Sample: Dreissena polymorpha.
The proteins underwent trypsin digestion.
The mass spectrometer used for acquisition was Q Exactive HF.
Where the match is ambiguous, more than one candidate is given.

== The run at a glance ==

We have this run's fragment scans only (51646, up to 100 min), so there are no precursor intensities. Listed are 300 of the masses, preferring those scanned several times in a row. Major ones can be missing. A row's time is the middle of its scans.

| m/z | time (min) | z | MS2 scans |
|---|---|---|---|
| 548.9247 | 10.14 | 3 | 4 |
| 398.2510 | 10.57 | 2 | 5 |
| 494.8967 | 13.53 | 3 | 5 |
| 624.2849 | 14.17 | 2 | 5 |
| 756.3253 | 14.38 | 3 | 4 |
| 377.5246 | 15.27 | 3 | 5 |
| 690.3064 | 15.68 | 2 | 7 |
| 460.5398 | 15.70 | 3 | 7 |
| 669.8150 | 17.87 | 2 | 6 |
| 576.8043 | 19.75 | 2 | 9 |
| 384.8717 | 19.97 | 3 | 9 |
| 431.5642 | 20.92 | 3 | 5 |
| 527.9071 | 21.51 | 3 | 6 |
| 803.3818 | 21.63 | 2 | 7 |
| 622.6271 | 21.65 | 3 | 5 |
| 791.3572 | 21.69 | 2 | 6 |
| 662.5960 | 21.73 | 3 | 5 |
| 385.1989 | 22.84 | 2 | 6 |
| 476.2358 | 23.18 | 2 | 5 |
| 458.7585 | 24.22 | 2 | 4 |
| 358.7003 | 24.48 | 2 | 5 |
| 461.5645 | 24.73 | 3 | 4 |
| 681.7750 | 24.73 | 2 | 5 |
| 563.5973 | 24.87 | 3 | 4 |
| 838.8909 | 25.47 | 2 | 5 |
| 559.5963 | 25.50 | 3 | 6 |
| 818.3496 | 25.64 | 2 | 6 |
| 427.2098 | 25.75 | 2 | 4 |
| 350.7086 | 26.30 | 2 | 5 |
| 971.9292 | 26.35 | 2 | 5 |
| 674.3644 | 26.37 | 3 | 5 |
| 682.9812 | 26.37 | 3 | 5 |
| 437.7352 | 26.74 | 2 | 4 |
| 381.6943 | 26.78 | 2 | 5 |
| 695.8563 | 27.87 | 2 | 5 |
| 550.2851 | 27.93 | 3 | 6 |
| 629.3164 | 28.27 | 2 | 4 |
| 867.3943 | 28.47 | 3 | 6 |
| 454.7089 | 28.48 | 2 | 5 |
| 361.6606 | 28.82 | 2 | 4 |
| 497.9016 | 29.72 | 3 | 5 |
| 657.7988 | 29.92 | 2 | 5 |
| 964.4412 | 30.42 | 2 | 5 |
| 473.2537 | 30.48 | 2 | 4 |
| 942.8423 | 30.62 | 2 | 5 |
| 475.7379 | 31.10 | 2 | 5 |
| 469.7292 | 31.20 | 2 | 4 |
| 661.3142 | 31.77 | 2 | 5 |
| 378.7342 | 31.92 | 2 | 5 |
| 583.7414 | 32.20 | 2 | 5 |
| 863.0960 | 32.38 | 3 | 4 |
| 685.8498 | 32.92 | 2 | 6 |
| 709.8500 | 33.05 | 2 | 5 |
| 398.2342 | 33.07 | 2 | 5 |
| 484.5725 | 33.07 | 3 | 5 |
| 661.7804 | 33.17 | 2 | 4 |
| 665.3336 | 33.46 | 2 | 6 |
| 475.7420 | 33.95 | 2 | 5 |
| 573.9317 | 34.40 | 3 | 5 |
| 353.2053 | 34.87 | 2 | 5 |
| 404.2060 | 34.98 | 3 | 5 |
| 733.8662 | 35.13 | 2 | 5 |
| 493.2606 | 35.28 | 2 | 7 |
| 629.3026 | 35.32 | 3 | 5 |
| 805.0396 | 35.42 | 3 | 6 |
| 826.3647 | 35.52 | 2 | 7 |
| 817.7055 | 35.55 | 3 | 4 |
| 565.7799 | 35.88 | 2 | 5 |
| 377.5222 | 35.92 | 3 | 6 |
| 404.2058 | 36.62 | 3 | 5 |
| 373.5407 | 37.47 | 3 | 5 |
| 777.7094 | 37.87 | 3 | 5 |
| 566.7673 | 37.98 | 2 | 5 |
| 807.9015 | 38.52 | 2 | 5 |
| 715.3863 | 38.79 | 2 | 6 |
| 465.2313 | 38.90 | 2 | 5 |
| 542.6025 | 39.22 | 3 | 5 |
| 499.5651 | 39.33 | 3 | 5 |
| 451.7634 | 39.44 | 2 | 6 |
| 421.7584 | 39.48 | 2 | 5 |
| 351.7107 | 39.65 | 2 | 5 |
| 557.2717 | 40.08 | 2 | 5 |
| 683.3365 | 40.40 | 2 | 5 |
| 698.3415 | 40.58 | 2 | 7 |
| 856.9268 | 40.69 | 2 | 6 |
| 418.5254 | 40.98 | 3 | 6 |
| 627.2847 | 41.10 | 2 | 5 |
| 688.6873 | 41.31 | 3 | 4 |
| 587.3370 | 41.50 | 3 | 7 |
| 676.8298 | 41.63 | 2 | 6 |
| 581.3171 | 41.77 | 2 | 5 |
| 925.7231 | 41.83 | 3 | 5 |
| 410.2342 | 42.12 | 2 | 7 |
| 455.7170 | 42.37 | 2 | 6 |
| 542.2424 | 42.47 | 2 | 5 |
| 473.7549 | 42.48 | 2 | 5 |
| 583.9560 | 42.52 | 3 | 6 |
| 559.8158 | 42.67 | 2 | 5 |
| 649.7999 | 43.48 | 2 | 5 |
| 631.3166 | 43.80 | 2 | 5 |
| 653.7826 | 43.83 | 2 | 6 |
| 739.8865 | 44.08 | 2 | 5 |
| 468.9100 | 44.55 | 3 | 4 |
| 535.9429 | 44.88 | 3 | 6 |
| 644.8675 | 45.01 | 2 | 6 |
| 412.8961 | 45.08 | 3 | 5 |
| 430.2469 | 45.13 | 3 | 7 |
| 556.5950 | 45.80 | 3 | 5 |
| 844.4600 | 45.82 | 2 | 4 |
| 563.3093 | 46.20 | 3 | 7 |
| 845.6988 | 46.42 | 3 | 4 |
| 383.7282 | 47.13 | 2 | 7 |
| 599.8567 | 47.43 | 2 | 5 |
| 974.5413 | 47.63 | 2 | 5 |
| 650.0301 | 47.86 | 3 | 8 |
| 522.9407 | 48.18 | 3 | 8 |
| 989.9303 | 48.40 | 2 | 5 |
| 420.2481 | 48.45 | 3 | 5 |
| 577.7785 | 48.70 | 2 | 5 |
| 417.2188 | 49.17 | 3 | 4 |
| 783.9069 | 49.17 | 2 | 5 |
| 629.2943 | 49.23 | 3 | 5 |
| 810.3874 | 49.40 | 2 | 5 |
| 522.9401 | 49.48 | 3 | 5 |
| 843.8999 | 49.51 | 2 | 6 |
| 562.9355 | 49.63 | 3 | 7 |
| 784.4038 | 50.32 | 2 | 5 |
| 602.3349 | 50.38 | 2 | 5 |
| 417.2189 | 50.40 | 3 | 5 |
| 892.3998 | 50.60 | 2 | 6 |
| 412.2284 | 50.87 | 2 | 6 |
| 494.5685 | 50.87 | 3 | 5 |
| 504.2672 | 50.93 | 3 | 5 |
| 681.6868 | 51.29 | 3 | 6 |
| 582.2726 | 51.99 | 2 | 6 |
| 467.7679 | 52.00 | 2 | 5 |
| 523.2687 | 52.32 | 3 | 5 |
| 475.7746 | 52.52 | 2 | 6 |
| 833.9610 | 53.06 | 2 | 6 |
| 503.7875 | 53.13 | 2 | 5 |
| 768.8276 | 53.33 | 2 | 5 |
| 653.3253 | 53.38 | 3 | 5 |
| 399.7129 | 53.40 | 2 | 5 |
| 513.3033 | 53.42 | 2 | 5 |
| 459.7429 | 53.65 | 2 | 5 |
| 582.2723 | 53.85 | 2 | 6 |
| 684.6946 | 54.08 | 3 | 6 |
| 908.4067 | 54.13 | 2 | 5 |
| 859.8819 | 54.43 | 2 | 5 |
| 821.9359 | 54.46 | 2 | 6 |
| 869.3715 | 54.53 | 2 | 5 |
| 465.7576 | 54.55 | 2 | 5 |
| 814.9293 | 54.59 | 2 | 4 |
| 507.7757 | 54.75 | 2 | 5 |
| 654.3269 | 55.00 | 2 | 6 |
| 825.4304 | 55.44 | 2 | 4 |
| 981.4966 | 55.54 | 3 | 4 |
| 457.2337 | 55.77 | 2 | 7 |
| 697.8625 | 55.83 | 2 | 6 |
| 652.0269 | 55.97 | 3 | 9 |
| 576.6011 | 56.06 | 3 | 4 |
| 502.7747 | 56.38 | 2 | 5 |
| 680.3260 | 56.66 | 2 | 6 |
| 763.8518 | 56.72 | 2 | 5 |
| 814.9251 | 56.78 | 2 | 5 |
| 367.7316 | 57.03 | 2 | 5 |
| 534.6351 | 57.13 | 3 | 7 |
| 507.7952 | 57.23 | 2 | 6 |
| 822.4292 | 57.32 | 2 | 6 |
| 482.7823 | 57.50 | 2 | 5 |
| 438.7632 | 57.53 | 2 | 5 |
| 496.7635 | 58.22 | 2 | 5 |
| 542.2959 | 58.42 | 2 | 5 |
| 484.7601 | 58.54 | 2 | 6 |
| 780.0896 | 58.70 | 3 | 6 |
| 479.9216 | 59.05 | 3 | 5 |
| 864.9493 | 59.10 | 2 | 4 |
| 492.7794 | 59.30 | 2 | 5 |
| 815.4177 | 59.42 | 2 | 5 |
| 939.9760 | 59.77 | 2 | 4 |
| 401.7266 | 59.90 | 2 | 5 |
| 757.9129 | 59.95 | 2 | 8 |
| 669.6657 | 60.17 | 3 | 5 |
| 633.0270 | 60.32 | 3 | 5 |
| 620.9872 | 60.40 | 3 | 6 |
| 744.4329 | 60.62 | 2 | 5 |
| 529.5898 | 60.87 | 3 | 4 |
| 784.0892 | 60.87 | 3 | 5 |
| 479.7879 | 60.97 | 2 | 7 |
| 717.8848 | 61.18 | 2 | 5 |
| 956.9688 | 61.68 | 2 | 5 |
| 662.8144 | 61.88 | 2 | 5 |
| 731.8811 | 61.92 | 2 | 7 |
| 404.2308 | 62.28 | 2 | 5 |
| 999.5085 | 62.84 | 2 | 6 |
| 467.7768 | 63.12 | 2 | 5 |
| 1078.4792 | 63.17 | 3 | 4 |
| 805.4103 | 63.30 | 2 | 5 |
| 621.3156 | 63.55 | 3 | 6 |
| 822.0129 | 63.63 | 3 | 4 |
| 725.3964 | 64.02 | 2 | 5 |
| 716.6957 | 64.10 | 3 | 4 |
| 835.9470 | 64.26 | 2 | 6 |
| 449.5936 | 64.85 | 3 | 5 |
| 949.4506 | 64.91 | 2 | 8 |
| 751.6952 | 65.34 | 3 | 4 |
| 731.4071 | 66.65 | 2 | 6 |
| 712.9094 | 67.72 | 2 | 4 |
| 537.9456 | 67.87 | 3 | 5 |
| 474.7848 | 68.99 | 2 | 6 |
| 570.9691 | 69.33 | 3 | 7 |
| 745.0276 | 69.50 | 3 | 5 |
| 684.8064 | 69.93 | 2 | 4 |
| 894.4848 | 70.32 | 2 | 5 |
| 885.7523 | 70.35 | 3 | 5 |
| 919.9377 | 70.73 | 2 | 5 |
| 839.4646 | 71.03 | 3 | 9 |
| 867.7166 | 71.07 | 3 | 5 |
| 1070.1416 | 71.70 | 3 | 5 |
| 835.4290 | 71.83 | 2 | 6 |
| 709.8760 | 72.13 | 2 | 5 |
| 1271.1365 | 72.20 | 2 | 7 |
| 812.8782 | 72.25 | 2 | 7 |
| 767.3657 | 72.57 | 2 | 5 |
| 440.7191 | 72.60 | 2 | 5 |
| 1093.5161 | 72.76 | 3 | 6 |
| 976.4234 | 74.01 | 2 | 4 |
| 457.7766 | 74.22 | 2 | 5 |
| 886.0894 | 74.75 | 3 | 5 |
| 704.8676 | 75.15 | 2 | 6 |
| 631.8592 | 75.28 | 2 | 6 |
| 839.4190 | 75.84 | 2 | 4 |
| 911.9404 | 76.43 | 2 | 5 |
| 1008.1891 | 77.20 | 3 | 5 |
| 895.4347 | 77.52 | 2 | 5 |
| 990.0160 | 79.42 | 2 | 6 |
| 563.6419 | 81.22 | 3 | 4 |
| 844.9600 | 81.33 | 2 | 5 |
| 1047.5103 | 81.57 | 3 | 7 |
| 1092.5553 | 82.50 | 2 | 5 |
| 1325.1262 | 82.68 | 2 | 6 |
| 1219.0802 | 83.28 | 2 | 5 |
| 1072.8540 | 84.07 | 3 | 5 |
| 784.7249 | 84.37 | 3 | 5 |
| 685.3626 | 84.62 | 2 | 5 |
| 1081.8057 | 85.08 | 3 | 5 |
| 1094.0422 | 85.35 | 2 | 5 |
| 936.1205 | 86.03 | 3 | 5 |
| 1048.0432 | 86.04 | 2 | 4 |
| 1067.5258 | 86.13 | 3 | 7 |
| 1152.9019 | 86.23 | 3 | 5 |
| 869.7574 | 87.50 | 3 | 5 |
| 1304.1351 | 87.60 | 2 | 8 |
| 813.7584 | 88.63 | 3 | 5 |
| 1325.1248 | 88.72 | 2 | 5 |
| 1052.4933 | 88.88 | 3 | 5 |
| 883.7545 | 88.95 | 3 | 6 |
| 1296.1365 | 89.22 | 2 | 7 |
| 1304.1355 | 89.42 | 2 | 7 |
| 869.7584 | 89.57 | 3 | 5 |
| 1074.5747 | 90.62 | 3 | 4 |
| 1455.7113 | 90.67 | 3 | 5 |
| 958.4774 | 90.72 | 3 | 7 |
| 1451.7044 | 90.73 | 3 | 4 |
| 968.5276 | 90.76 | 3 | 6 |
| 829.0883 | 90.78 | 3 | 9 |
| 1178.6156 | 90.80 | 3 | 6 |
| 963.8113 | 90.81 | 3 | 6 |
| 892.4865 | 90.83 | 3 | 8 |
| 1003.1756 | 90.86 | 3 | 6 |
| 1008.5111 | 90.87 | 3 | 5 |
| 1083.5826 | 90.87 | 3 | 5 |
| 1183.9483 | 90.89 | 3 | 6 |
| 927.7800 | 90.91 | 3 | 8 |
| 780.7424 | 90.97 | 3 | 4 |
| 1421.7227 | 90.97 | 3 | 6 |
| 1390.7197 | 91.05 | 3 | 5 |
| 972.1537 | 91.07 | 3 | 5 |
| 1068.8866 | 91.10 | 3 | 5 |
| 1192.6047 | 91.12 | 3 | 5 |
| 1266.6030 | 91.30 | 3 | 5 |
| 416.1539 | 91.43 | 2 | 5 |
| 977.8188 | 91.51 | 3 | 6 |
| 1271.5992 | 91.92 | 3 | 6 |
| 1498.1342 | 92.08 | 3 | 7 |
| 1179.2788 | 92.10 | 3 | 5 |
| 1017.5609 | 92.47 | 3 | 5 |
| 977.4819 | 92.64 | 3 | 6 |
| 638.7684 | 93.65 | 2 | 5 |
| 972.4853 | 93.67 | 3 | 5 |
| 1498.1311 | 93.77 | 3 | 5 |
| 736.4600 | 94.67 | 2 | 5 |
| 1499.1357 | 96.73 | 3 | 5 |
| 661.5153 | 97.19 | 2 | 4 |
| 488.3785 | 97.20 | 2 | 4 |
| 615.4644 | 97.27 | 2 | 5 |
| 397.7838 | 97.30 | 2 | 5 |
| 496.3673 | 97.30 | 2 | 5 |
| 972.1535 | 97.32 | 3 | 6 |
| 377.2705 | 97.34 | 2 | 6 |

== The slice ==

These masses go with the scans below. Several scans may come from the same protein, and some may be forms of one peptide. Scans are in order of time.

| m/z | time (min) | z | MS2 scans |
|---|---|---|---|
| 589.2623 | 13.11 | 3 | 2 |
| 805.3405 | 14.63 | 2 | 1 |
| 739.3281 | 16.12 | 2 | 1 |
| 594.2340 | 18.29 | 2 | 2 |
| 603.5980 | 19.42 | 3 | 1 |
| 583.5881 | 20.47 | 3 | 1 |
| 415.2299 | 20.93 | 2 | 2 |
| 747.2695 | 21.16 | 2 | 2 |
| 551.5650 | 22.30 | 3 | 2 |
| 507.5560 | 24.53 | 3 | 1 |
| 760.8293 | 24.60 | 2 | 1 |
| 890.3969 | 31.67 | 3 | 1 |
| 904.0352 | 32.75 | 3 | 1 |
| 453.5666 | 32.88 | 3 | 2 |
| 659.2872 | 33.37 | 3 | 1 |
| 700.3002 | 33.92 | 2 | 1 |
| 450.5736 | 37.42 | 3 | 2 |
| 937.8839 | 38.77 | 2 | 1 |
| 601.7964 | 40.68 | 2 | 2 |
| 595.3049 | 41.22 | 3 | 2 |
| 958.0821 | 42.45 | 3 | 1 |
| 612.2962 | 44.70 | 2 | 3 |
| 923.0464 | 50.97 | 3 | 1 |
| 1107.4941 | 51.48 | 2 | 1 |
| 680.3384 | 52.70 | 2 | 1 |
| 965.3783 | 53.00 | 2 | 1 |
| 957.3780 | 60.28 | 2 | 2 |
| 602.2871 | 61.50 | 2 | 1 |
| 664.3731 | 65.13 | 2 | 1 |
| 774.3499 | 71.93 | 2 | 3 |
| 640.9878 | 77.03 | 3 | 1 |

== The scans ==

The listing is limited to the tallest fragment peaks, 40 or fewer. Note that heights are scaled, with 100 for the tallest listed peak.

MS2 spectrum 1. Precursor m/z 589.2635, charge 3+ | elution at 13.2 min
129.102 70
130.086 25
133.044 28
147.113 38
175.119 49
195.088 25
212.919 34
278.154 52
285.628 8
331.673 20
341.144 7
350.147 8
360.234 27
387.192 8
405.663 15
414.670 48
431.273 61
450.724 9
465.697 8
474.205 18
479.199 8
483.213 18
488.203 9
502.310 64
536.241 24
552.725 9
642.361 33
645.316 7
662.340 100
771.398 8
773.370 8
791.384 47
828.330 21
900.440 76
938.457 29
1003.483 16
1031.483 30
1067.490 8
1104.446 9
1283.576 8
Interpretation: C(+57.02)KGHSEEFEC(+57.02)AAGKR
Posterior probability: 98%
Source protein: Uncharacterized protein (DPMN_031324, A0A9D4RH80)
Peak identities: 175.119 -> y1; 360.234 -> y3; 431.273 -> y4; 502.310 -> y5; 662.340 -> y6; 331.673 -> y6 2+; 791.384 -> y7; 938.457 -> y8; 1067.490 -> y9; 1283.576 -> y11; 483.213 -> b4; 285.628 -> b5 2+; 350.147 -> b6 2+; 828.330 -> b7; 414.670 -> b7 2+; 488.203 -> b8 2+; 1104.446 -> b9; 552.725 -> b9 2+; 645.316 -> y6-NH3; 773.370 -> y7-H2O; 387.192 -> y7-H2O 2+; 341.144 -> b6-H2O 2+; 405.663 -> b7-H2O 2+; 479.199 -> b8-H2O 2+; 133.044 -> a1; 195.088 -> int. GH

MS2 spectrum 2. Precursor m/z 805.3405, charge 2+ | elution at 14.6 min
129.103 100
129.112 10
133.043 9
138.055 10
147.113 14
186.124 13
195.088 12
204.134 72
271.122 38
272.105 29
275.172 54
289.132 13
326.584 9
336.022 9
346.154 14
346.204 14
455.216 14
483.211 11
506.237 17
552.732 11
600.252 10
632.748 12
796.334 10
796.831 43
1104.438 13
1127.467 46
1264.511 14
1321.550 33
Against scan 1, the neutral mass is about 156.10 Da lighter. Shared peaks include scan 1's b4, b9 and b9 2+. Moved by the same mass: that scan's y3 to 204.134 (y2 here), y4 to 275.172 (y3 here), y5 to 346.204 (y4 here), y6 to 506.237 (y5 here), y11 to 1127.467 (y10 here).
Interpretation: C(+57.02)KGHSEEFEC(+57.02)AAGK
Posterior probability: 99%
Source protein: Uncharacterized protein (DPMN_031324, A0A9D4RH80)
Peak identities: 147.113 -> y1; 204.134 -> y2; 275.172 -> y3; 346.204 -> y4; 506.237 -> y5; 1127.467 -> y10; 1264.511 -> y11; 1321.550 -> y12; 289.132 -> b2; 346.154 -> b3; 483.211 -> b4; 1104.438 -> b9; 552.732 -> b9 2+; 632.748 -> b10 2+; 129.103 -> y1-H2O; 186.124 -> y2-H2O; 271.122 -> b2-H2O; 272.105 -> b2-NH3; 133.043 -> a1; 455.216 -> a4; 796.334 -> parent-H2O 2+; 796.831 -> parent-NH3 2+; 195.088 -> int. GH

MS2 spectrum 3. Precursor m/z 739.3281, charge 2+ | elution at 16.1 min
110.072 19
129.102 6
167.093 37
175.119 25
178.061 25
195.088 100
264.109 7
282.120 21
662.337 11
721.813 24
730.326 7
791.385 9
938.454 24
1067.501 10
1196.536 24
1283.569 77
Against scan 1, this peptide measures about 288.13 Da lighter. The peaks in common include that scan's y1, y6, y7, y8, y9 and y11. Moved by the same mass: scan 1's b4 to 195.088 (b2 here).
Interpretation: GHSEEFEC(+57.02)AAGKR
Posterior probability: 99%
Source protein: Uncharacterized protein (DPMN_031324, A0A9D4RH80)
Peak identities: 175.119 -> y1; 662.337 -> y6; 791.385 -> y7; 938.454 -> y8; 1067.501 -> y9; 1196.536 -> y10; 1283.569 -> y11; 195.088 -> b2; 282.120 -> b3; 264.109 -> b3-H2O; 167.093 -> a2; 730.326 -> parent-H2O 2+; 110.072 -> H immonium

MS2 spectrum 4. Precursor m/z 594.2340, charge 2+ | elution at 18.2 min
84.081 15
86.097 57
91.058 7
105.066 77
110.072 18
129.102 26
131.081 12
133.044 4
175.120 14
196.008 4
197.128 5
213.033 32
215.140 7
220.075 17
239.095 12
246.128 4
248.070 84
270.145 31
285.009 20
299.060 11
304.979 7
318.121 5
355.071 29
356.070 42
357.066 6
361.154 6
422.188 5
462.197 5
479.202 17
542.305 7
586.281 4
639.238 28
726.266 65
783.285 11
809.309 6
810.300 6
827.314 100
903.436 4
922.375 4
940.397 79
Interpretation: SC(+57.02)LTSC(+57.02)GSC(+57.02)R
Posterior probability: 99%
Source protein: Uncharacterized protein (DPMN_031324, A0A9D4RH80)
Peak identities: 175.120 -> y1; 479.202 -> y4; 639.238 -> y5; 726.266 -> y6; 827.314 -> y7; 940.397 -> y8; 248.070 -> b2; 361.154 -> b3; 462.197 -> b4; 318.121 -> y2-NH3; 809.309 -> y7-H2O; 220.075 -> a2; 197.128 -> int. LT-H2O; 215.140 -> int. LT; 86.097 -> L/I immonium; 133.044 -> C(cam) immonium

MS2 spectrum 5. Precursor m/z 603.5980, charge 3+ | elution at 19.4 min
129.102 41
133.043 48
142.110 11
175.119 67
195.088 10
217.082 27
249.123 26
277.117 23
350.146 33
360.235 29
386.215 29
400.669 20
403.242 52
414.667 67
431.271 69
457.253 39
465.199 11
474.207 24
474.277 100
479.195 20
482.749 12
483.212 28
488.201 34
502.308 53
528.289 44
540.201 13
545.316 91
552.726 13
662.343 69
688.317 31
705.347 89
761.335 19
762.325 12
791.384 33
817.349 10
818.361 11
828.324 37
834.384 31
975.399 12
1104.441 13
Against scan 1, this peptide measures about 43.00 Da heavier. The peaks in common include scan 1's b4, b6 2+, b7, b7 2+, b8 2+, b9, b9 2+ and y1. Shifted by that mass: scan 1's y3 to 403.242, y4 to 474.277, y5 to 545.316, y6 to 705.347, y7 to 834.384.
Interpretation: C(+57.02)KGHSEEFEC(+57.02)AAGK(+43.01)R
Posterior probability: 90%
Source protein: Uncharacterized protein (DPMN_031324, A0A9D4RH80)
Peak identities: 175.119 -> y1; 403.242 -> y3; 474.277 -> y4; 545.316 -> y5; 705.347 -> y6; 834.384 -> y7; 483.212 -> b4; 350.146 -> b6 2+; 828.324 -> b7; 414.667 -> b7 2+; 975.399 -> b8; 488.201 -> b8 2+; 1104.441 -> b9; 552.726 -> b9 2+; 386.215 -> y3-NH3; 457.253 -> y4-NH3; 528.289 -> y5-NH3; 688.317 -> y6-NH3; 817.349 -> y7-NH3; 465.199 -> b4-H2O; 277.117 -> b5-NH3 2+; 479.195 -> b8-H2O 2+; 133.043 -> a1; 195.088 -> int. GH; 217.082 -> int. SE

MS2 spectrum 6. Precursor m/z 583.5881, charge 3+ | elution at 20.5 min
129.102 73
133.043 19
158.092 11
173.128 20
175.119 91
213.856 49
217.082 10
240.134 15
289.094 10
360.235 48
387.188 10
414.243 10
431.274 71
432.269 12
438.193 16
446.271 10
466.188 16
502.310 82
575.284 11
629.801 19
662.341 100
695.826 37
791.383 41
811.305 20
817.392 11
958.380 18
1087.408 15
Against scan 1, the neutral mass is about 17.03 Da lighter. Shared peaks include scan 1's y1, y3, y4, y5, y6 and y7. Shifted by that mass: that scan's b4 to 466.188, b7 to 811.305, b9 to 1087.408.
Interpretation: C(+39.99)KGHSEEFEC(+57.02)AAGKR
Posterior probability: 70%
Source protein: Uncharacterized protein (DPMN_031324, A0A9D4RH80), if the peptide is right
Peak identities: 175.119 -> y1; 360.235 -> y3; 431.274 -> y4; 502.310 -> y5; 662.341 -> y6; 791.383 -> y7; 466.188 -> b4; 811.305 -> b7; 958.380 -> b8; 1087.408 -> b9; 158.092 -> y1-NH3; 414.243 -> y4-NH3; 387.188 -> y7-H2O 2+; 438.193 -> a4; 217.082 -> int. SE; 133.043 -> C(cam) immonium

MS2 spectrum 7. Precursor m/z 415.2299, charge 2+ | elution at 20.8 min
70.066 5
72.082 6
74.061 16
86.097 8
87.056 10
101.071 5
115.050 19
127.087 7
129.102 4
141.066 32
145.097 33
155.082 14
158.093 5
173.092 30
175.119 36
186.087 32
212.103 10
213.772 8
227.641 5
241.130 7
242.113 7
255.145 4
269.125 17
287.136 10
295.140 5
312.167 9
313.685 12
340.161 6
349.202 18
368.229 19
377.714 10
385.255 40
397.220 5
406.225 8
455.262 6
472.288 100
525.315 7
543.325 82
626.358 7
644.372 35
Interpretation: GGATASPLR
Posterior probability: 99%
Source protein: Uncharacterized protein (DPMN_031324, A0A9D4RH80)
Peak identities: 175.119 -> y1; 385.255 -> y3; 472.288 -> y4; 543.325 -> y5; 644.372 -> y6; 115.050 -> b2; 186.087 -> b3; 287.136 -> b4; 368.229 -> y3-NH3; 455.262 -> y4-NH3; 227.641 -> y4-H2O 2+; 525.315 -> y5-H2O; 626.358 -> y6-H2O; 313.685 -> y6-H2O 2+; 349.202 -> y7-H2O 2+; 377.714 -> y8-H2O 2+; 269.125 -> b4-H2O; 340.161 -> b5-H2O; 87.056 -> a2; 158.093 -> a3; 406.225 -> parent-H2O 2+; 145.097 -> int. AT-CO; 155.082 -> int. AT-H2O; 173.092 -> int. AT; 70.066 -> P immonium; 74.061 -> T immonium; 86.097 -> L/I immonium

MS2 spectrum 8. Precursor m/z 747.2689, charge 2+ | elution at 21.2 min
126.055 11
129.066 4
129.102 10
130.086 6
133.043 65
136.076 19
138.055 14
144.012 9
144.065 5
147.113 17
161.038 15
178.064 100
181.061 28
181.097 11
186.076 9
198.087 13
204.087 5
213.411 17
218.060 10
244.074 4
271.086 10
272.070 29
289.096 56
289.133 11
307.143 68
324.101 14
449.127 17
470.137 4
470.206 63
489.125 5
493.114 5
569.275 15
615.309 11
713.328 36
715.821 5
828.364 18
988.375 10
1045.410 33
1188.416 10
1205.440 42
Interpretation: C(+57.02)QC(+57.02)GC(+57.02)DGSVYC(+57.02)K
Posterior probability: 99%
Source protein: Uncharacterized protein (DPMN_031324, A0A9D4RH80)
Peak identities: 147.113 -> y1; 307.143 -> y2; 470.206 -> y3; 569.275 -> y4; 713.328 -> y6; 1045.410 -> y9; 1205.440 -> y10; 289.096 -> b2; 449.127 -> b3; 129.102 -> y1-H2O; 130.086 -> y1-NH3; 289.133 -> y2-H2O; 1188.416 -> y10-NH3; 271.086 -> b2-H2O; 272.070 -> b2-NH3; 489.125 -> b4-NH3; 133.043 -> a1; 218.060 -> int. C(+57.02)G; 324.101 -> int. YC(+57.02); 493.114 -> int. C(+57.02)GC(+57.02)D; 136.076 -> Y immonium

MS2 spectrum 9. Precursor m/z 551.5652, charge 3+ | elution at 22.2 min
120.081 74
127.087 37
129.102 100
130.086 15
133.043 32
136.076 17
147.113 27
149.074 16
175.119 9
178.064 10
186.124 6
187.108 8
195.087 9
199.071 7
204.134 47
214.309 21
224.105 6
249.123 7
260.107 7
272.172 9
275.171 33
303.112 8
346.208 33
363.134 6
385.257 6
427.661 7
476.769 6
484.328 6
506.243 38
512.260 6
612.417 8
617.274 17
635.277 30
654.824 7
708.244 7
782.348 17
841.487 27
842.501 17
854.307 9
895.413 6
Against scan 2, the neutral mass is about 43.01 Da heavier. The peaks in common include that scan's y1, y2, y3, y4 and y5.
Interpretation: C(+57.02)K(+43.01)GHSEEFEC(+57.02)AAGK
Posterior probability: 85%
Source protein: Uncharacterized protein (DPMN_031324, A0A9D4RH80)
Peak identities: 147.113 -> y1; 204.134 -> y2; 275.171 -> y3; 346.208 -> y4; 506.243 -> y5; 635.277 -> y6; 782.348 -> y7; 129.102 -> y1-H2O; 130.086 -> y1-NH3; 186.124 -> y2-H2O; 187.108 -> y2-NH3; 617.274 -> y6-H2O; 363.134 -> b6-NH3 2+; 854.307 -> b7-NH3; 427.661 -> b7-NH3 2+; 133.043 -> a1; 195.087 -> int. GH; 303.112 -> int. C(+57.02)AA; 120.081 -> F immonium

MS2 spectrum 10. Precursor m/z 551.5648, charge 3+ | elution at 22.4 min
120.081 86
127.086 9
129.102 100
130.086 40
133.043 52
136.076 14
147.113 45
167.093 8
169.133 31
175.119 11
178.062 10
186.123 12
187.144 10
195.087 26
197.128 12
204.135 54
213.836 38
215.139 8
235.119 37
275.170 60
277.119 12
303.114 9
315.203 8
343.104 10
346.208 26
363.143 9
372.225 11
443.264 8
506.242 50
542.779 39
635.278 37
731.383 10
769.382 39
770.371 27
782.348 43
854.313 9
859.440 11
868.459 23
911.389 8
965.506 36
Same precursor as scan 9 and at about the same time. Recurring here: scan 9's y1, y2, y3, y4, y5, y6 and y7.
Interpretation: C(+57.02)K(+43.01)GHSEEFEC(+57.02)AAGK
Posterior probability: 80%
Source protein: Uncharacterized protein (DPMN_031324, A0A9D4RH80), if the peptide is right
Peak identities: 147.113 -> y1; 204.135 -> y2; 275.170 -> y3; 346.208 -> y4; 506.242 -> y5; 635.278 -> y6; 782.348 -> y7; 911.389 -> y8; 195.087 -> b3 2+; 129.102 -> y1-H2O; 130.086 -> y1-NH3; 186.123 -> y2-H2O; 363.143 -> b6-NH3 2+; 854.313 -> b7-NH3; 133.043 -> a1; 277.119 -> int. EF; 303.114 -> int. C(+57.02)AA; 120.081 -> F immonium

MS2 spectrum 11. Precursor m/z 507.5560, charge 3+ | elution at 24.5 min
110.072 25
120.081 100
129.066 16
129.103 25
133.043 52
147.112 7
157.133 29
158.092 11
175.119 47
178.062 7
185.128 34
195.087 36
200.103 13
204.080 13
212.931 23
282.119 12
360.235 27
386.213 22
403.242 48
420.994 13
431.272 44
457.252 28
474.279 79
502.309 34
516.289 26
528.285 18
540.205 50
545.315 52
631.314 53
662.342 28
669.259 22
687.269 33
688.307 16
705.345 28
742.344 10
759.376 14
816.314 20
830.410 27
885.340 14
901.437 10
Compared with scan 3, this peptide measures about 43.00 Da heavier. Recurring here: scan 3's b2, b3 and y1. Shifted by that mass: scan 3's y6 to 705.345.
Interpretation: GHSEEFEC(+57.02)AAGK(+43.01)R
Posterior probability: 90%
Source protein: Uncharacterized protein (DPMN_031324, A0A9D4RH80)
Peak identities: 175.119 -> y1; 403.242 -> y3; 474.279 -> y4; 545.315 -> y5; 705.345 -> y6; 195.087 -> b2; 282.119 -> b3; 540.205 -> b5; 687.269 -> b6; 816.314 -> b7; 158.092 -> y1-NH3; 386.213 -> y3-NH3; 457.252 -> y4-NH3; 528.285 -> y5-NH3; 669.259 -> b6-H2O; 129.066 -> int. AG; 200.103 -> int. AAG; 110.072 -> H immonium; 120.081 -> F immonium; 133.043 -> C(cam) immonium

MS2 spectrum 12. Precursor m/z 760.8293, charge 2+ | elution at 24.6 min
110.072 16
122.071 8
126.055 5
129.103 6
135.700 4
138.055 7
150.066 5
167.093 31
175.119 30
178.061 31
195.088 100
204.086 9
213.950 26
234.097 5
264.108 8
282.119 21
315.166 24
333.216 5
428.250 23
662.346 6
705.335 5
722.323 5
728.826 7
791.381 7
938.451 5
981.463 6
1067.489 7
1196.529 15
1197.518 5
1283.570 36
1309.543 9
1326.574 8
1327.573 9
Interpretation: no confident match

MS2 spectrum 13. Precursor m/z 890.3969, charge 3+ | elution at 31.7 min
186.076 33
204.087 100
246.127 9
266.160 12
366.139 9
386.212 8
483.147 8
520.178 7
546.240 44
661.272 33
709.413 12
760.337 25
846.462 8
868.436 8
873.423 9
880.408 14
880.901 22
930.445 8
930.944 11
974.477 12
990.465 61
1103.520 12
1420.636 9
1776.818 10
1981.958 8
Interpretation: C(+57.02)LGTKNETIVDC(+57.02)GPGR with an N-glycan of about 892 Da, composition not settled
Posterior probability: 90%
Source protein: Uncharacterized protein (DPMN_031324, A0A9D4RH80)
Peak identities: 386.212 -> y4; 546.240 -> y5; 661.272 -> y6; 760.337 -> y7; 873.423 -> y8; 974.477 -> y9; 1103.520 -> y10; 246.127 -> a2; 186.076 -> HexNAc-H2O oxonium; 204.087 -> HexNAc oxonium; 366.139 -> HexHexNAc oxonium; 990.465 -> Y1 2+; 1776.818 -> Y0

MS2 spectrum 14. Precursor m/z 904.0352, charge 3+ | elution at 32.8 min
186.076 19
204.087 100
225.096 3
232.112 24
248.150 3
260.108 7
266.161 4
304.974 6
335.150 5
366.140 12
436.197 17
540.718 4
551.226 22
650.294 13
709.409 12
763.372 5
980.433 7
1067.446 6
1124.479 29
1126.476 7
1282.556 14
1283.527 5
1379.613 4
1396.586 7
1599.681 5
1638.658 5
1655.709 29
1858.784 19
Interpretation: C(+57.02)VNGTGSGC(+57.02)LVDTC(+57.02)R plus an N-glycan near 1054 Da; its composition is open
Posterior probability: 90%
Source protein: Uncharacterized protein (DPMN_031324, A0A9D4RH80)
Peak identities: 335.150 -> y2; 436.197 -> y3; 551.226 -> y4; 650.294 -> y5; 763.372 -> y6; 980.433 -> y8; 1067.446 -> y9; 1124.479 -> y10; 1282.556 -> y12; 1396.586 -> y13; 260.108 -> b2; 232.112 -> a2; 186.076 -> HexNAc-H2O oxonium; 204.087 -> HexNAc oxonium; 366.140 -> HexHexNAc oxonium; 1655.709 -> Y0; 1858.784 -> Y1

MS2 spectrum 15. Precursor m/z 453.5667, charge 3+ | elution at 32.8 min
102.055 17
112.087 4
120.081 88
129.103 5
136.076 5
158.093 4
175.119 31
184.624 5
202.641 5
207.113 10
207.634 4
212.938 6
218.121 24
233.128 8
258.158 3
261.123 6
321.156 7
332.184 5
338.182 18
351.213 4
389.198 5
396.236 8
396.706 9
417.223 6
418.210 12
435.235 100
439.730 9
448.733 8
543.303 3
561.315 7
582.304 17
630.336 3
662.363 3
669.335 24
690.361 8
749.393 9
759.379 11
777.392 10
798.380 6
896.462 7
Interpretation: RKFEESFPYR
Posterior probability: 99%
Source protein: Uncharacterized protein (DPMN_031324, A0A9D4RH80)
Peak identities: 175.119 -> y1; 338.182 -> y2; 435.235 -> y3; 218.121 -> y3 2+; 582.304 -> y4; 669.335 -> y5; 798.380 -> y6; 561.315 -> b4; 690.361 -> b5; 777.392 -> b6; 389.198 -> b6 2+; 158.093 -> y1-NH3; 321.156 -> y2-NH3; 417.223 -> y3-H2O; 418.210 -> y3-NH3; 207.634 -> b3-H2O 2+; 543.303 -> b4-H2O; 759.379 -> b6-H2O; 662.363 -> a5; 749.393 -> a6; 233.128 -> int. PY-CO; 261.123 -> int. PY; 102.055 -> E immonium; 112.087 -> R-NH3 immonium; 120.081 -> F immonium; 136.076 -> Y immonium

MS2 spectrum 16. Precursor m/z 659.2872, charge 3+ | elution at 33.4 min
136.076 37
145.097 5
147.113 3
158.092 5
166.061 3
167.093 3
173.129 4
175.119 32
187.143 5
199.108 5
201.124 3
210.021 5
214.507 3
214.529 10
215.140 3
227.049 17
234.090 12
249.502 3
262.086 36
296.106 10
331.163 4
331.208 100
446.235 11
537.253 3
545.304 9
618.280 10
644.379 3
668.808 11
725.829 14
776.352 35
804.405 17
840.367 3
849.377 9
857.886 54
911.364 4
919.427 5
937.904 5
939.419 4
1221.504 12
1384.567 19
Interpretation: TC(+57.02)YTNTC(+57.02)RDC(+57.02)VVDGVR
Posterior probability: 99%
Source protein: Uncharacterized protein (DPMN_031324, A0A9D4RH80)
Peak identities: 175.119 -> y1; 331.208 -> y3; 446.235 -> y4; 545.304 -> y5; 804.405 -> y7; 919.427 -> y8; 618.280 -> y10 2+; 668.808 -> y11 2+; 725.829 -> y12 2+; 776.352 -> y13 2+; 857.886 -> y14 2+; 937.904 -> y15 2+; 262.086 -> b2; 158.092 -> y1-NH3; 849.377 -> y14-NH3 2+; 234.090 -> a2; 136.076 -> Y immonium

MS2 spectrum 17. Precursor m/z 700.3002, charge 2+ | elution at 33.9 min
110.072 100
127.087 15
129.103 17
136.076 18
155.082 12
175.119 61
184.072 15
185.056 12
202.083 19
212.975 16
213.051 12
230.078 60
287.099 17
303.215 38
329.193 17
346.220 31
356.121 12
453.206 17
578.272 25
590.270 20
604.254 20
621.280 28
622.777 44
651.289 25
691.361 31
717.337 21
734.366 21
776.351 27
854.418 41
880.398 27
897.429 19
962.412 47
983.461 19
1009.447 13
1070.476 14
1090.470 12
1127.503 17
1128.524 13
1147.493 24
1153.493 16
Interpretation: NDGSEYIC(+57.02)DK(+43.01)R
Posterior probability: 80%
Source protein: Uncharacterized protein (DPMN_031324, A0A9D4RH80), if the peptide is right
Peak identities: 175.119 -> y1; 346.220 -> y2; 621.280 -> y4; 734.366 -> y5; 897.429 -> y6; 230.078 -> b2; 287.099 -> b3; 329.193 -> y2-NH3; 604.254 -> y4-NH3; 717.337 -> y5-NH3; 880.398 -> y6-NH3; 1009.447 -> y7-NH3; 1153.493 -> y9-NH3; 213.051 -> b2-NH3; 356.121 -> b4-H2O; 202.083 -> a2; 136.076 -> Y immonium

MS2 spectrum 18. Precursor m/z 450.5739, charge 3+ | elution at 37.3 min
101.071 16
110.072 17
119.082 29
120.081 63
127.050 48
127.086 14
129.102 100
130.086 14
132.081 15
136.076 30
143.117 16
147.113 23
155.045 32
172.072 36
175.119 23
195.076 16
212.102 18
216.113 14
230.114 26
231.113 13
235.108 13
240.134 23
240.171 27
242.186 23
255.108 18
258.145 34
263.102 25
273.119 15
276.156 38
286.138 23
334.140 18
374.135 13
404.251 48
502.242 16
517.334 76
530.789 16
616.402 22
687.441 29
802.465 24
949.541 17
Interpretation: GNTQFDAVIKEK
Posterior probability: 99%
Source protein: Uncharacterized protein (DPMN_031324, A0A9D4RH80)
Peak identities: 147.113 -> y1; 276.156 -> y2; 404.251 -> y3; 517.334 -> y4; 616.402 -> y5; 687.441 -> y6; 802.465 -> y7; 949.541 -> y8; 172.072 -> b2; 273.119 -> b3; 129.102 -> y1-H2O; 130.086 -> y1-NH3; 258.145 -> y2-H2O; 530.789 -> y9-NH3 2+; 155.045 -> b2-NH3; 255.108 -> b3-H2O; 212.102 -> int. TQ-H2O; 230.114 -> int. TQ; 235.108 -> int. FD-CO; 242.186 -> int. IK; 263.102 -> int. FD; 286.138 -> int. DAV; 334.140 -> int. FDA; 101.071 -> Q immonium; 120.081 -> F immonium

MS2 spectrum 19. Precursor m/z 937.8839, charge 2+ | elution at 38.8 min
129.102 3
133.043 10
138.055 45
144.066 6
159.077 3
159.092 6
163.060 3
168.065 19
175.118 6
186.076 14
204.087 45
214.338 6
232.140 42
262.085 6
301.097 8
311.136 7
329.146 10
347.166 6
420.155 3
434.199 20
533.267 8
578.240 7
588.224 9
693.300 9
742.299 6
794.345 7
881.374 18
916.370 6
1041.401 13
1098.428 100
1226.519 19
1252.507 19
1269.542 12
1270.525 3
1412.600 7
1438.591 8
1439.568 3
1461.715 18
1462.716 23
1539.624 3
Interpretation: GTC(+57.02)TWK(+43.01)GC(+57.02)STC(+57.02)VSDGR
Posterior probability: 90%
Source protein: Uncharacterized protein (DPMN_031324, A0A9D4RH80)
Peak identities: 175.118 -> y1; 232.140 -> y2; 347.166 -> y3; 434.199 -> y4; 533.267 -> y5; 693.300 -> y6; 794.345 -> y7; 881.374 -> y8; 1041.401 -> y9; 1098.428 -> y10; 1269.542 -> y11; 159.077 -> b2; 420.155 -> b4; 1252.507 -> y11-NH3; 1438.591 -> y12-NH3; 1539.624 -> y13-NH3; 301.097 -> b3-H2O; 588.224 -> b5-H2O; 262.085 -> int. TC(+57.02); 133.043 -> C(cam) immonium; 159.092 -> W immonium

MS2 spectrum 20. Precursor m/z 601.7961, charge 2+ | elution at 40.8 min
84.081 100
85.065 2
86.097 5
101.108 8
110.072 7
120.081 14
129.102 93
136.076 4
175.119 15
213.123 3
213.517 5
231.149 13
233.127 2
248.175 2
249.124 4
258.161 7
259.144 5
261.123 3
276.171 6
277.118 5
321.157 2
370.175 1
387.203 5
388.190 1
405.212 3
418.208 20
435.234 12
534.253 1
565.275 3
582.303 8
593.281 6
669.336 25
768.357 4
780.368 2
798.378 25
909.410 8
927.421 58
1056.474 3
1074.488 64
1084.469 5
Against scan 15, the neutral mass is about 156.10 Da lighter. Recurring here: that scan's y1, y3, y4, y5 and y6. Shifted by that mass: that scan's b4 to 405.212 (b3 here), b5 to 534.253 (b4 here).
Interpretation: KFEESFPYR
Posterior probability: 99%
Source protein: Uncharacterized protein (DPMN_031324, A0A9D4RH80)
Peak identities: 175.119 -> y1; 435.234 -> y3; 582.303 -> y4; 669.336 -> y5; 798.378 -> y6; 927.421 -> y7; 1074.488 -> y8; 276.171 -> b2; 405.212 -> b3; 534.253 -> b4; 768.357 -> b6; 321.157 -> y2-NH3; 418.208 -> y3-NH3; 565.275 -> y4-NH3; 780.368 -> y6-H2O; 909.410 -> y7-H2O; 1056.474 -> y8-H2O; 258.161 -> b2-H2O; 259.144 -> b2-NH3; 387.203 -> b3-H2O; 388.190 -> b3-NH3; 101.108 -> a1; 248.175 -> a2; 593.281 -> parent-NH3 2+; 233.127 -> int. PY-CO; 249.124 -> int. FE-CO; 261.123 -> int. PY; 277.118 -> int. FE; 84.081 -> K-NH3 immonium; 120.081 -> F immonium; 136.076 -> Y immonium

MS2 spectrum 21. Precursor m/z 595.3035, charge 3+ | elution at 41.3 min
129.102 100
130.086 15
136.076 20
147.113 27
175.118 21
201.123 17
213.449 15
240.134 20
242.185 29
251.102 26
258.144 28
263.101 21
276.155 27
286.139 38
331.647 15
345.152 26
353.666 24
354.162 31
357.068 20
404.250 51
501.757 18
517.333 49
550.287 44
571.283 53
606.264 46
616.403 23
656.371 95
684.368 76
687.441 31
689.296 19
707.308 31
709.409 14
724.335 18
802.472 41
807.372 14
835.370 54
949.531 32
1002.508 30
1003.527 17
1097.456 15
Relative to scan 18, this peptide measures about 434.19 Da heavier. Shared peaks include that scan's y1, y2, y3, y4, y5, y6, y7 and y8. Moved by the same mass: scan 18's b2 to 606.264 (b5 here), b3 to 707.308 (b6 here).
Interpretation: DYRGNTQFDAVIKEK
Posterior probability: 99%
Source protein: Uncharacterized protein (DPMN_031324, A0A9D4RH80)
Peak identities: 147.113 -> y1; 276.155 -> y2; 404.250 -> y3; 517.333 -> y4; 616.403 -> y5; 687.441 -> y6; 802.472 -> y7; 949.531 -> y8; 606.264 -> b5; 707.308 -> b6; 354.162 -> b6 2+; 835.370 -> b7; 1097.456 -> b9; 129.102 -> y1-H2O; 130.086 -> y1-NH3; 258.144 -> y2-H2O; 689.296 -> b6-H2O; 345.152 -> b6-H2O 2+; 251.102 -> a2; 807.372 -> a7; 242.185 -> int. IK; 263.101 -> int. FD; 286.139 -> int. DAV; 136.076 -> Y immonium

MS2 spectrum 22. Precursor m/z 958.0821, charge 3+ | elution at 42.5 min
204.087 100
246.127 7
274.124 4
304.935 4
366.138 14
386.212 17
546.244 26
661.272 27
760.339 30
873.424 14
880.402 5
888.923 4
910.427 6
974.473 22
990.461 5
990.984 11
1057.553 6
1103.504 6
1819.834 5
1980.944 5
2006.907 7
Interpretation: C(+57.02)LGTKN(+1095.40)ETIVDC(+57.02)GPGR
Posterior probability: 90%
Source protein: Uncharacterized protein (DPMN_031324, A0A9D4RH80)
Peak identities: 386.212 -> y4; 546.244 -> y5; 661.272 -> y6; 760.339 -> y7; 873.424 -> y8; 974.473 -> y9; 1103.504 -> y10; 274.124 -> b2; 246.127 -> a2; 204.087 -> HexNAc oxonium; 366.138 -> HexHexNAc oxonium; 888.923 -> Y0 2+; 990.461 -> Y1 2+

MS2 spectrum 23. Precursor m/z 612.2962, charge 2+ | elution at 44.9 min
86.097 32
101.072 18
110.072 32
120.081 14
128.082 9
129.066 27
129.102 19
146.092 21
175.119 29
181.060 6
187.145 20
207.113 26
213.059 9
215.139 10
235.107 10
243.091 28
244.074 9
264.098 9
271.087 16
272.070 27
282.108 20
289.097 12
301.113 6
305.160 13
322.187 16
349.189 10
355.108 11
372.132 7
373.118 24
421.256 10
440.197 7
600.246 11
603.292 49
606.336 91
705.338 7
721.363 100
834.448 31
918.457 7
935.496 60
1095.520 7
Interpretation: QC(+57.02)TIDGQVFR
Posterior probability: 99%
Source protein: Uncharacterized protein (DPMN_031324, A0A9D4RH80)
Peak identities: 175.119 -> y1; 322.187 -> y2; 421.256 -> y3; 606.336 -> y5; 721.363 -> y6; 834.448 -> y7; 935.496 -> y8; 1095.520 -> y9; 289.097 -> b2; 305.160 -> y2-NH3; 271.087 -> b2-H2O; 272.070 -> b2-NH3; 372.132 -> b3-H2O; 373.118 -> b3-NH3; 600.246 -> b5-H2O; 101.072 -> a1; 603.292 -> parent-H2O 2+; 187.145 -> int. TI-CO; 215.139 -> int. TI; 301.113 -> int. DGQ; 86.097 -> L/I immonium; 120.081 -> F immonium

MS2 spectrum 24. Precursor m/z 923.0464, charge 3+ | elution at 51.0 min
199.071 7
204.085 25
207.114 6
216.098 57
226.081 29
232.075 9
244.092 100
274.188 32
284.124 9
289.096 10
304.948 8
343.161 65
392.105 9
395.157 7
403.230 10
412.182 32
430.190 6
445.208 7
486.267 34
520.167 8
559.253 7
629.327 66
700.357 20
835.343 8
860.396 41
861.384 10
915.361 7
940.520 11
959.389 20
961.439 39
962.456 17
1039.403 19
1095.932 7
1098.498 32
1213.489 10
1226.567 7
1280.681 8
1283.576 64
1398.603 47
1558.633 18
Interpretation: NEVSFIC(+57.02)AC(+57.02)QC(+57.02)N(+0.98)GQHTC(+57.02)APEEVR
Posterior probability: 99%
Source protein: Uncharacterized protein (DPMN_031324, A0A9D4RH80)
Peak identities: 274.188 -> y2; 403.230 -> y3; 629.327 -> y5; 700.357 -> y6; 860.396 -> y7; 961.439 -> y8; 1098.498 -> y9; 1226.567 -> y10; 1283.576 -> y11; 1398.603 -> y12; 1558.633 -> y13; 959.389 -> y16 2+; 1039.403 -> y17 2+; 1095.932 -> y18 2+; 244.092 -> b2; 343.161 -> b3; 430.190 -> b4; 835.343 -> y14-NH3 2+; 915.361 -> y15-NH3 2+; 226.081 -> b2-H2O; 412.182 -> b4-H2O; 559.253 -> b5-H2O; 216.098 -> a2; 232.075 -> int. C(+57.02)A; 289.096 -> int. C(+57.02)Q; 392.105 -> int. C(+57.02)AC(+57.02); 520.167 -> int. C(+57.02)AC(+57.02)Q

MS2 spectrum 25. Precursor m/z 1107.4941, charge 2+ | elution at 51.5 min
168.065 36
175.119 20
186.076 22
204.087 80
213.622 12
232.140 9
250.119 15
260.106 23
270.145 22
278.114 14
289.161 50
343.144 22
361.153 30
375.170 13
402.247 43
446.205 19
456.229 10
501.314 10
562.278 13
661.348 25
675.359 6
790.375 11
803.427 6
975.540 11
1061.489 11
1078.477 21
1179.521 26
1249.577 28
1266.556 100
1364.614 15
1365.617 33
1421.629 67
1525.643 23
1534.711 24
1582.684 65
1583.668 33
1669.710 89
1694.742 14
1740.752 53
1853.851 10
Interpretation: VC(+57.02)TLASGC(+57.02)VSTC(+57.02)QEC(+57.02)VIGGR
Posterior probability: 99%
Source protein: Uncharacterized protein (DPMN_031324, A0A9D4RH80)
Peak identities: 175.119 -> y1; 232.140 -> y2; 289.161 -> y3; 402.247 -> y4; 501.314 -> y5; 661.348 -> y6; 790.375 -> y7; 1078.477 -> y9; 1179.521 -> y10; 1266.556 -> y11; 1365.617 -> y12; 1525.643 -> y13; 1582.684 -> y14; 1669.710 -> y15; 1740.752 -> y16; 1853.851 -> y17; 260.106 -> b2; 361.153 -> b3; 343.144 -> b3-H2O; 456.229 -> b4-H2O; 375.170 -> int. C(+57.02)TL; 446.205 -> int. C(+57.02)TLA

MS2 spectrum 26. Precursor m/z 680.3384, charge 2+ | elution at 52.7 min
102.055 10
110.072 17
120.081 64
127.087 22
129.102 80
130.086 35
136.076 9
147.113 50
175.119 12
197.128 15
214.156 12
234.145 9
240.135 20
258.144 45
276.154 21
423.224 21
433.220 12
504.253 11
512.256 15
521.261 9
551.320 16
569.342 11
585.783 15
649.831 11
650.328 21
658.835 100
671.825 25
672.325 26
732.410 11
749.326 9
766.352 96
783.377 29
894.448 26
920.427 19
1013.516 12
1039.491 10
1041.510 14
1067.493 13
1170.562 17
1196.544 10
Interpretation: none found

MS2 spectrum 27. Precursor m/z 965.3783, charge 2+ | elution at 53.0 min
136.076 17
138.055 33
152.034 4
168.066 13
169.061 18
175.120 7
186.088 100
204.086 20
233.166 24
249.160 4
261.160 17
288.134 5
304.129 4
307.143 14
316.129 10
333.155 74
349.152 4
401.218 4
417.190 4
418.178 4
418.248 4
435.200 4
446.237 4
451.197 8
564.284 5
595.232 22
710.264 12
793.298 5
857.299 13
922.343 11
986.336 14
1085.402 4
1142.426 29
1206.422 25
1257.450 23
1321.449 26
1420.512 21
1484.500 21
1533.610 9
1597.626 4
Interpretation: GQFLYDGYEM(+15.99)DC(+57.02)QC(+57.02)K
Posterior probability: 99%
Source protein: Uncharacterized protein (DPMN_031324, A0A9D4RH80)
Peak identities: 307.143 -> y2; 435.200 -> y3; 595.232 -> y4; 710.264 -> y5; 857.299 -> y6; 986.336 -> y7; 1206.422 -> y9; 1321.449 -> y10; 1484.500 -> y11; 1597.626 -> y12; 186.088 -> b2; 333.155 -> b3; 446.237 -> b4; 417.190 -> y3-H2O; 418.178 -> y3-NH3; 793.298 -> y6-CH4SO; 922.343 -> y7-CH4SO; 1085.402 -> y8-CH4SO; 1142.426 -> y9-CH4SO; 1257.450 -> y10-CH4SO; 1420.512 -> y11-CH4SO; 169.061 -> b2-NH3; 316.129 -> b3-NH3; 418.248 -> a4; 233.166 -> int. FL-CO; 261.160 -> int. FL; 136.076 -> Y immonium

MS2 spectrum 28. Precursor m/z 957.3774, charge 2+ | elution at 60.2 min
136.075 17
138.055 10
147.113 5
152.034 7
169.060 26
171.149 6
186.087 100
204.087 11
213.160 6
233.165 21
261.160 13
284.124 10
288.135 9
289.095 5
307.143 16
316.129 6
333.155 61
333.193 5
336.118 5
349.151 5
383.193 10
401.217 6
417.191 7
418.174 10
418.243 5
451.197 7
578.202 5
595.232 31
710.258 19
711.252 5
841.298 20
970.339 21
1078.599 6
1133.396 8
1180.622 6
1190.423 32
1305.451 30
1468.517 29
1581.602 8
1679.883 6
Relative to scan 27, this peptide measures about 16.00 Da lighter. The peaks in common include that scan's b2, b3, y2, y4 and y5. Shifted by that mass: scan 27's y6 to 841.298, y7 to 970.339, y9 to 1190.423, y10 to 1305.451, y11 to 1468.517.
Interpretation: GQFLYDGYEMDC(+57.02)QC(+57.02)K
Posterior probability: 99%
Source protein: Uncharacterized protein (DPMN_031324, A0A9D4RH80)
Peak identities: 147.113 -> y1; 307.143 -> y2; 595.232 -> y4; 710.258 -> y5; 841.298 -> y6; 970.339 -> y7; 1133.396 -> y8; 1190.423 -> y9; 1305.451 -> y10; 1468.517 -> y11; 1581.602 -> y12; 186.087 -> b2; 333.155 -> b3; 417.191 -> y3-H2O; 418.174 -> y3-NH3; 578.202 -> y4-NH3; 169.060 -> b2-NH3; 316.129 -> b3-NH3; 233.165 -> int. FL-CO; 261.160 -> int. FL; 289.095 -> int. C(+57.02)Q; 336.118 -> int. YDG; 136.075 -> Y immonium

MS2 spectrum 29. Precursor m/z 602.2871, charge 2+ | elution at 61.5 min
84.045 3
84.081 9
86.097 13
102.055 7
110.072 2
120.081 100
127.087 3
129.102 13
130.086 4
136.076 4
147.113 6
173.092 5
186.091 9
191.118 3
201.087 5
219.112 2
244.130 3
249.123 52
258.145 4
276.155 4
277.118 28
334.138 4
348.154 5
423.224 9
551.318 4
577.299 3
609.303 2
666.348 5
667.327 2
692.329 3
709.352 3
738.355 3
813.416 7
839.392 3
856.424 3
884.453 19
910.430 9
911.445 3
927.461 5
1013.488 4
Interpretation: FEAFDK(+43.01)FEK
Posterior probability: 75%
Source protein: Uncharacterized protein (DPMN_031324, A0A9D4RH80), if the peptide is right
Peak identities: 147.113 -> y1; 276.155 -> y2; 423.224 -> y3; 709.352 -> y5; 856.424 -> y6; 927.461 -> y7; 277.118 -> b2; 348.154 -> b3; 129.102 -> y1-H2O; 130.086 -> y1-NH3; 258.145 -> y2-H2O; 577.299 -> y4-NH3; 692.329 -> y5-NH3; 839.392 -> y6-NH3; 910.430 -> y7-NH3; 249.123 -> a2; 173.092 -> int. EA-CO; 191.118 -> int. AF-CO; 201.087 -> int. EA; 219.112 -> int. AF; 334.138 -> int. AFD; 84.045 -> E-H2O immonium; 84.081 -> K-NH3 immonium; 102.055 -> E immonium; 120.081 -> F immonium

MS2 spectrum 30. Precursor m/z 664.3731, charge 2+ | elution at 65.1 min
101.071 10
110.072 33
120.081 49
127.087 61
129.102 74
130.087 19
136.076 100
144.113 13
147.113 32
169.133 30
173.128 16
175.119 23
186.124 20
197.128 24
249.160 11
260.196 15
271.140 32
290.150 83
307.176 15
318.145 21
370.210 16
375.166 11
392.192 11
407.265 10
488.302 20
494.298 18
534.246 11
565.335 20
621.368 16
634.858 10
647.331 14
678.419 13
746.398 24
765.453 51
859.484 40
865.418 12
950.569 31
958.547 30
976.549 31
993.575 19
Interpretation: GVNVVIVIAC(+57.02)QR
Posterior probability: 90%
Source protein: Uncharacterized protein (DPMN_031324, A0A9D4RH80)
Peak identities: 175.119 -> y1; 534.246 -> y4; 647.331 -> y5; 746.398 -> y6; 859.484 -> y7; 958.547 -> y8; 271.140 -> b3; 370.210 -> b4; 565.335 -> b6-NH3; 129.102 -> a2; 101.071 -> Q immonium

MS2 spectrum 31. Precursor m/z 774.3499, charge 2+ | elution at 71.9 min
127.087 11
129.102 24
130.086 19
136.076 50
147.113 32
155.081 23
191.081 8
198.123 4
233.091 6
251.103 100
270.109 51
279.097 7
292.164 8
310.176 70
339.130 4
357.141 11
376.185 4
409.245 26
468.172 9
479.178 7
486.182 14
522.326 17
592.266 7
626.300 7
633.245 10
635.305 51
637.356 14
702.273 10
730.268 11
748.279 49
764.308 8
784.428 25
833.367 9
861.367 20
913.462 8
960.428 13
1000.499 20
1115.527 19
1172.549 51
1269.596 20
Interpretation: DYPGDSEFDIVYK
Posterior probability: 99%
Source protein: Uncharacterized protein (DPMN_031324, A0A9D4RH80)
Peak identities: 147.113 -> y1; 310.176 -> y2; 409.245 -> y3; 522.326 -> y4; 637.356 -> y5; 784.428 -> y6; 913.462 -> y7; 1000.499 -> y8; 1115.527 -> y9; 1172.549 -> y10; 1269.596 -> y11; 635.305 -> y11 2+; 279.097 -> b2; 129.102 -> y1-H2O; 130.086 -> y1-NH3; 292.164 -> y2-H2O; 626.300 -> y11-H2O 2+; 251.103 -> a2; 127.087 -> int. PG-CO; 155.081 -> int. PG; 270.109 -> int. PGD; 357.141 -> int. PGDS; 376.185 -> int. FDI; 479.178 -> int. DSEF; 486.182 -> int. PGDSE; 136.076 -> Y immonium

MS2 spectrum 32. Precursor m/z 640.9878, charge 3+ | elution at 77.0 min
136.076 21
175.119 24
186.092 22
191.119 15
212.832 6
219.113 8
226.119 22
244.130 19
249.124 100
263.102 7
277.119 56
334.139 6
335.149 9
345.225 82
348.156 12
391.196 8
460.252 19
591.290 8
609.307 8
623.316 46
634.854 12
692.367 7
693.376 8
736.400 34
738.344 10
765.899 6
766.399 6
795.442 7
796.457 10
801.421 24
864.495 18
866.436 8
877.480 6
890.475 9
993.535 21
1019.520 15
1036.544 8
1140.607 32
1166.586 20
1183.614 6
Interpretation: no reliable match

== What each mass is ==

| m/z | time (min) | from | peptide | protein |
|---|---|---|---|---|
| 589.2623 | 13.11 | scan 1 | C(+57.02)KGHSEEFEC(+57.02)AAGKR | Uncharacterized protein (A0A9D4RH80) |
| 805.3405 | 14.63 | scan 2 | C(+57.02)KGHSEEFEC(+57.02)AAGK | Uncharacterized protein (A0A9D4RH80) |
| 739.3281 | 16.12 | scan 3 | GHSEEFEC(+57.02)AAGKR | Uncharacterized protein (A0A9D4RH80) |
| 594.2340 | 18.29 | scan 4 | SC(+57.02)LTSC(+57.02)GSC(+57.02)R | Uncharacterized protein (A0A9D4RH80) |
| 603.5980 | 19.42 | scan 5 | C(+57.02)KGHSEEFEC(+57.02)AAGK(+43.01)R | Uncharacterized protein (A0A9D4RH80) |
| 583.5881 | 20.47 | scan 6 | C(+39.99)KGHSEEFEC(+57.02)AAGKR (uncertain) | Uncharacterized protein (A0A9D4RH80), if the peptide is right |
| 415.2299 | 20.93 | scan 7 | GGATASPLR | Uncharacterized protein (A0A9D4RH80) |
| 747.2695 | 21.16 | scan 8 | C(+57.02)QC(+57.02)GC(+57.02)DGSVYC(+57.02)K | Uncharacterized protein (A0A9D4RH80) |
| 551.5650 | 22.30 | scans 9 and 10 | C(+57.02)K(+43.01)GHSEEFEC(+57.02)AAGK | Uncharacterized protein (A0A9D4RH80) |
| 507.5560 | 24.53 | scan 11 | GHSEEFEC(+57.02)AAGK(+43.01)R | Uncharacterized protein (A0A9D4RH80) |
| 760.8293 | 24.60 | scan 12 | unlabelled | - |
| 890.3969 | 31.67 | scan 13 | C(+57.02)LGTKNETIVDC(+57.02)GPGR, glycosylated (about 892 Da of glycan, composition uncertain) | Uncharacterized protein (A0A9D4RH80) |
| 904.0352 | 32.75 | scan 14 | C(+57.02)VNGTGSGC(+57.02)LVDTC(+57.02)R, glycosylated (about 1054 Da of glycan, composition uncertain) | Uncharacterized protein (A0A9D4RH80) |
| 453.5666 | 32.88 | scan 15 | RKFEESFPYR | Uncharacterized protein (A0A9D4RH80) |
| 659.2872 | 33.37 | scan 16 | TC(+57.02)YTNTC(+57.02)RDC(+57.02)VVDGVR | Uncharacterized protein (A0A9D4RH80) |
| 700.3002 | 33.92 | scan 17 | NDGSEYIC(+57.02)DK(+43.01)R (uncertain) | Uncharacterized protein (A0A9D4RH80), if the peptide is right |
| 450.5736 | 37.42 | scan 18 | GNTQFDAVIKEK | Uncharacterized protein (A0A9D4RH80) |
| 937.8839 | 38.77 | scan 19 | GTC(+57.02)TWK(+43.01)GC(+57.02)STC(+57.02)VSDGR | Uncharacterized protein (A0A9D4RH80) |
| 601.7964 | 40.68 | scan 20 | KFEESFPYR | Uncharacterized protein (A0A9D4RH80) |
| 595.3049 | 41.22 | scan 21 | DYRGNTQFDAVIKEK | Uncharacterized protein (A0A9D4RH80) |
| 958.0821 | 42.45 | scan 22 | C(+57.02)LGTKN(+1095.40)ETIVDC(+57.02)GPGR | Uncharacterized protein (A0A9D4RH80) |
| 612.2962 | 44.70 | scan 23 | QC(+57.02)TIDGQVFR | Uncharacterized protein (A0A9D4RH80) |
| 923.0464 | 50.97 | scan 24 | NEVSFIC(+57.02)AC(+57.02)QC(+57.02)N(+0.98)GQHTC(+57.02)APEEVR | Uncharacterized protein (A0A9D4RH80) |
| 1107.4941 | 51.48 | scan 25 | VC(+57.02)TLASGC(+57.02)VSTC(+57.02)QEC(+57.02)VIGGR | Uncharacterized protein (A0A9D4RH80) |
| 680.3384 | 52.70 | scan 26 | unlabelled | - |
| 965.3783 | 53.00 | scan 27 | GQFLYDGYEM(+15.99)DC(+57.02)QC(+57.02)K | Uncharacterized protein (A0A9D4RH80) |
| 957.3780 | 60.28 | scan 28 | GQFLYDGYEMDC(+57.02)QC(+57.02)K | Uncharacterized protein (A0A9D4RH80) |
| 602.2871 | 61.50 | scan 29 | FEAFDK(+43.01)FEK (uncertain) | Uncharacterized protein (A0A9D4RH80), if the peptide is right |
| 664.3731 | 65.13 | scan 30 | GVNVVIVIAC(+57.02)QR | Uncharacterized protein (A0A9D4RH80) |
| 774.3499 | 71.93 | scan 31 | DYPGDSEFDIVYK | Uncharacterized protein (A0A9D4RH80) |
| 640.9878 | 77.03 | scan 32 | unlabelled | - |

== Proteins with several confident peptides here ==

- Scans 1, 2, 3, 4, 5, 7, 8, 9, 11, 13, 14, 15, 16, 18, 19, 20, 21, 22, 23, 24, 25, 27, 28, 30 and 31: 20 peptides of Uncharacterized protein (DPMN_031324, A0A9D4RH80). These scans cover residues 652-663, 729-743, 852-877, 926-938, 954-968, 1015-1026, 1052-1066, 1073-1098, 1103-1117, 1146-1161, 1278-1300, 1358-1376 and 1400-1419 of its 3067 residues. Scans 6, 10, 17 and 29 may belong here too.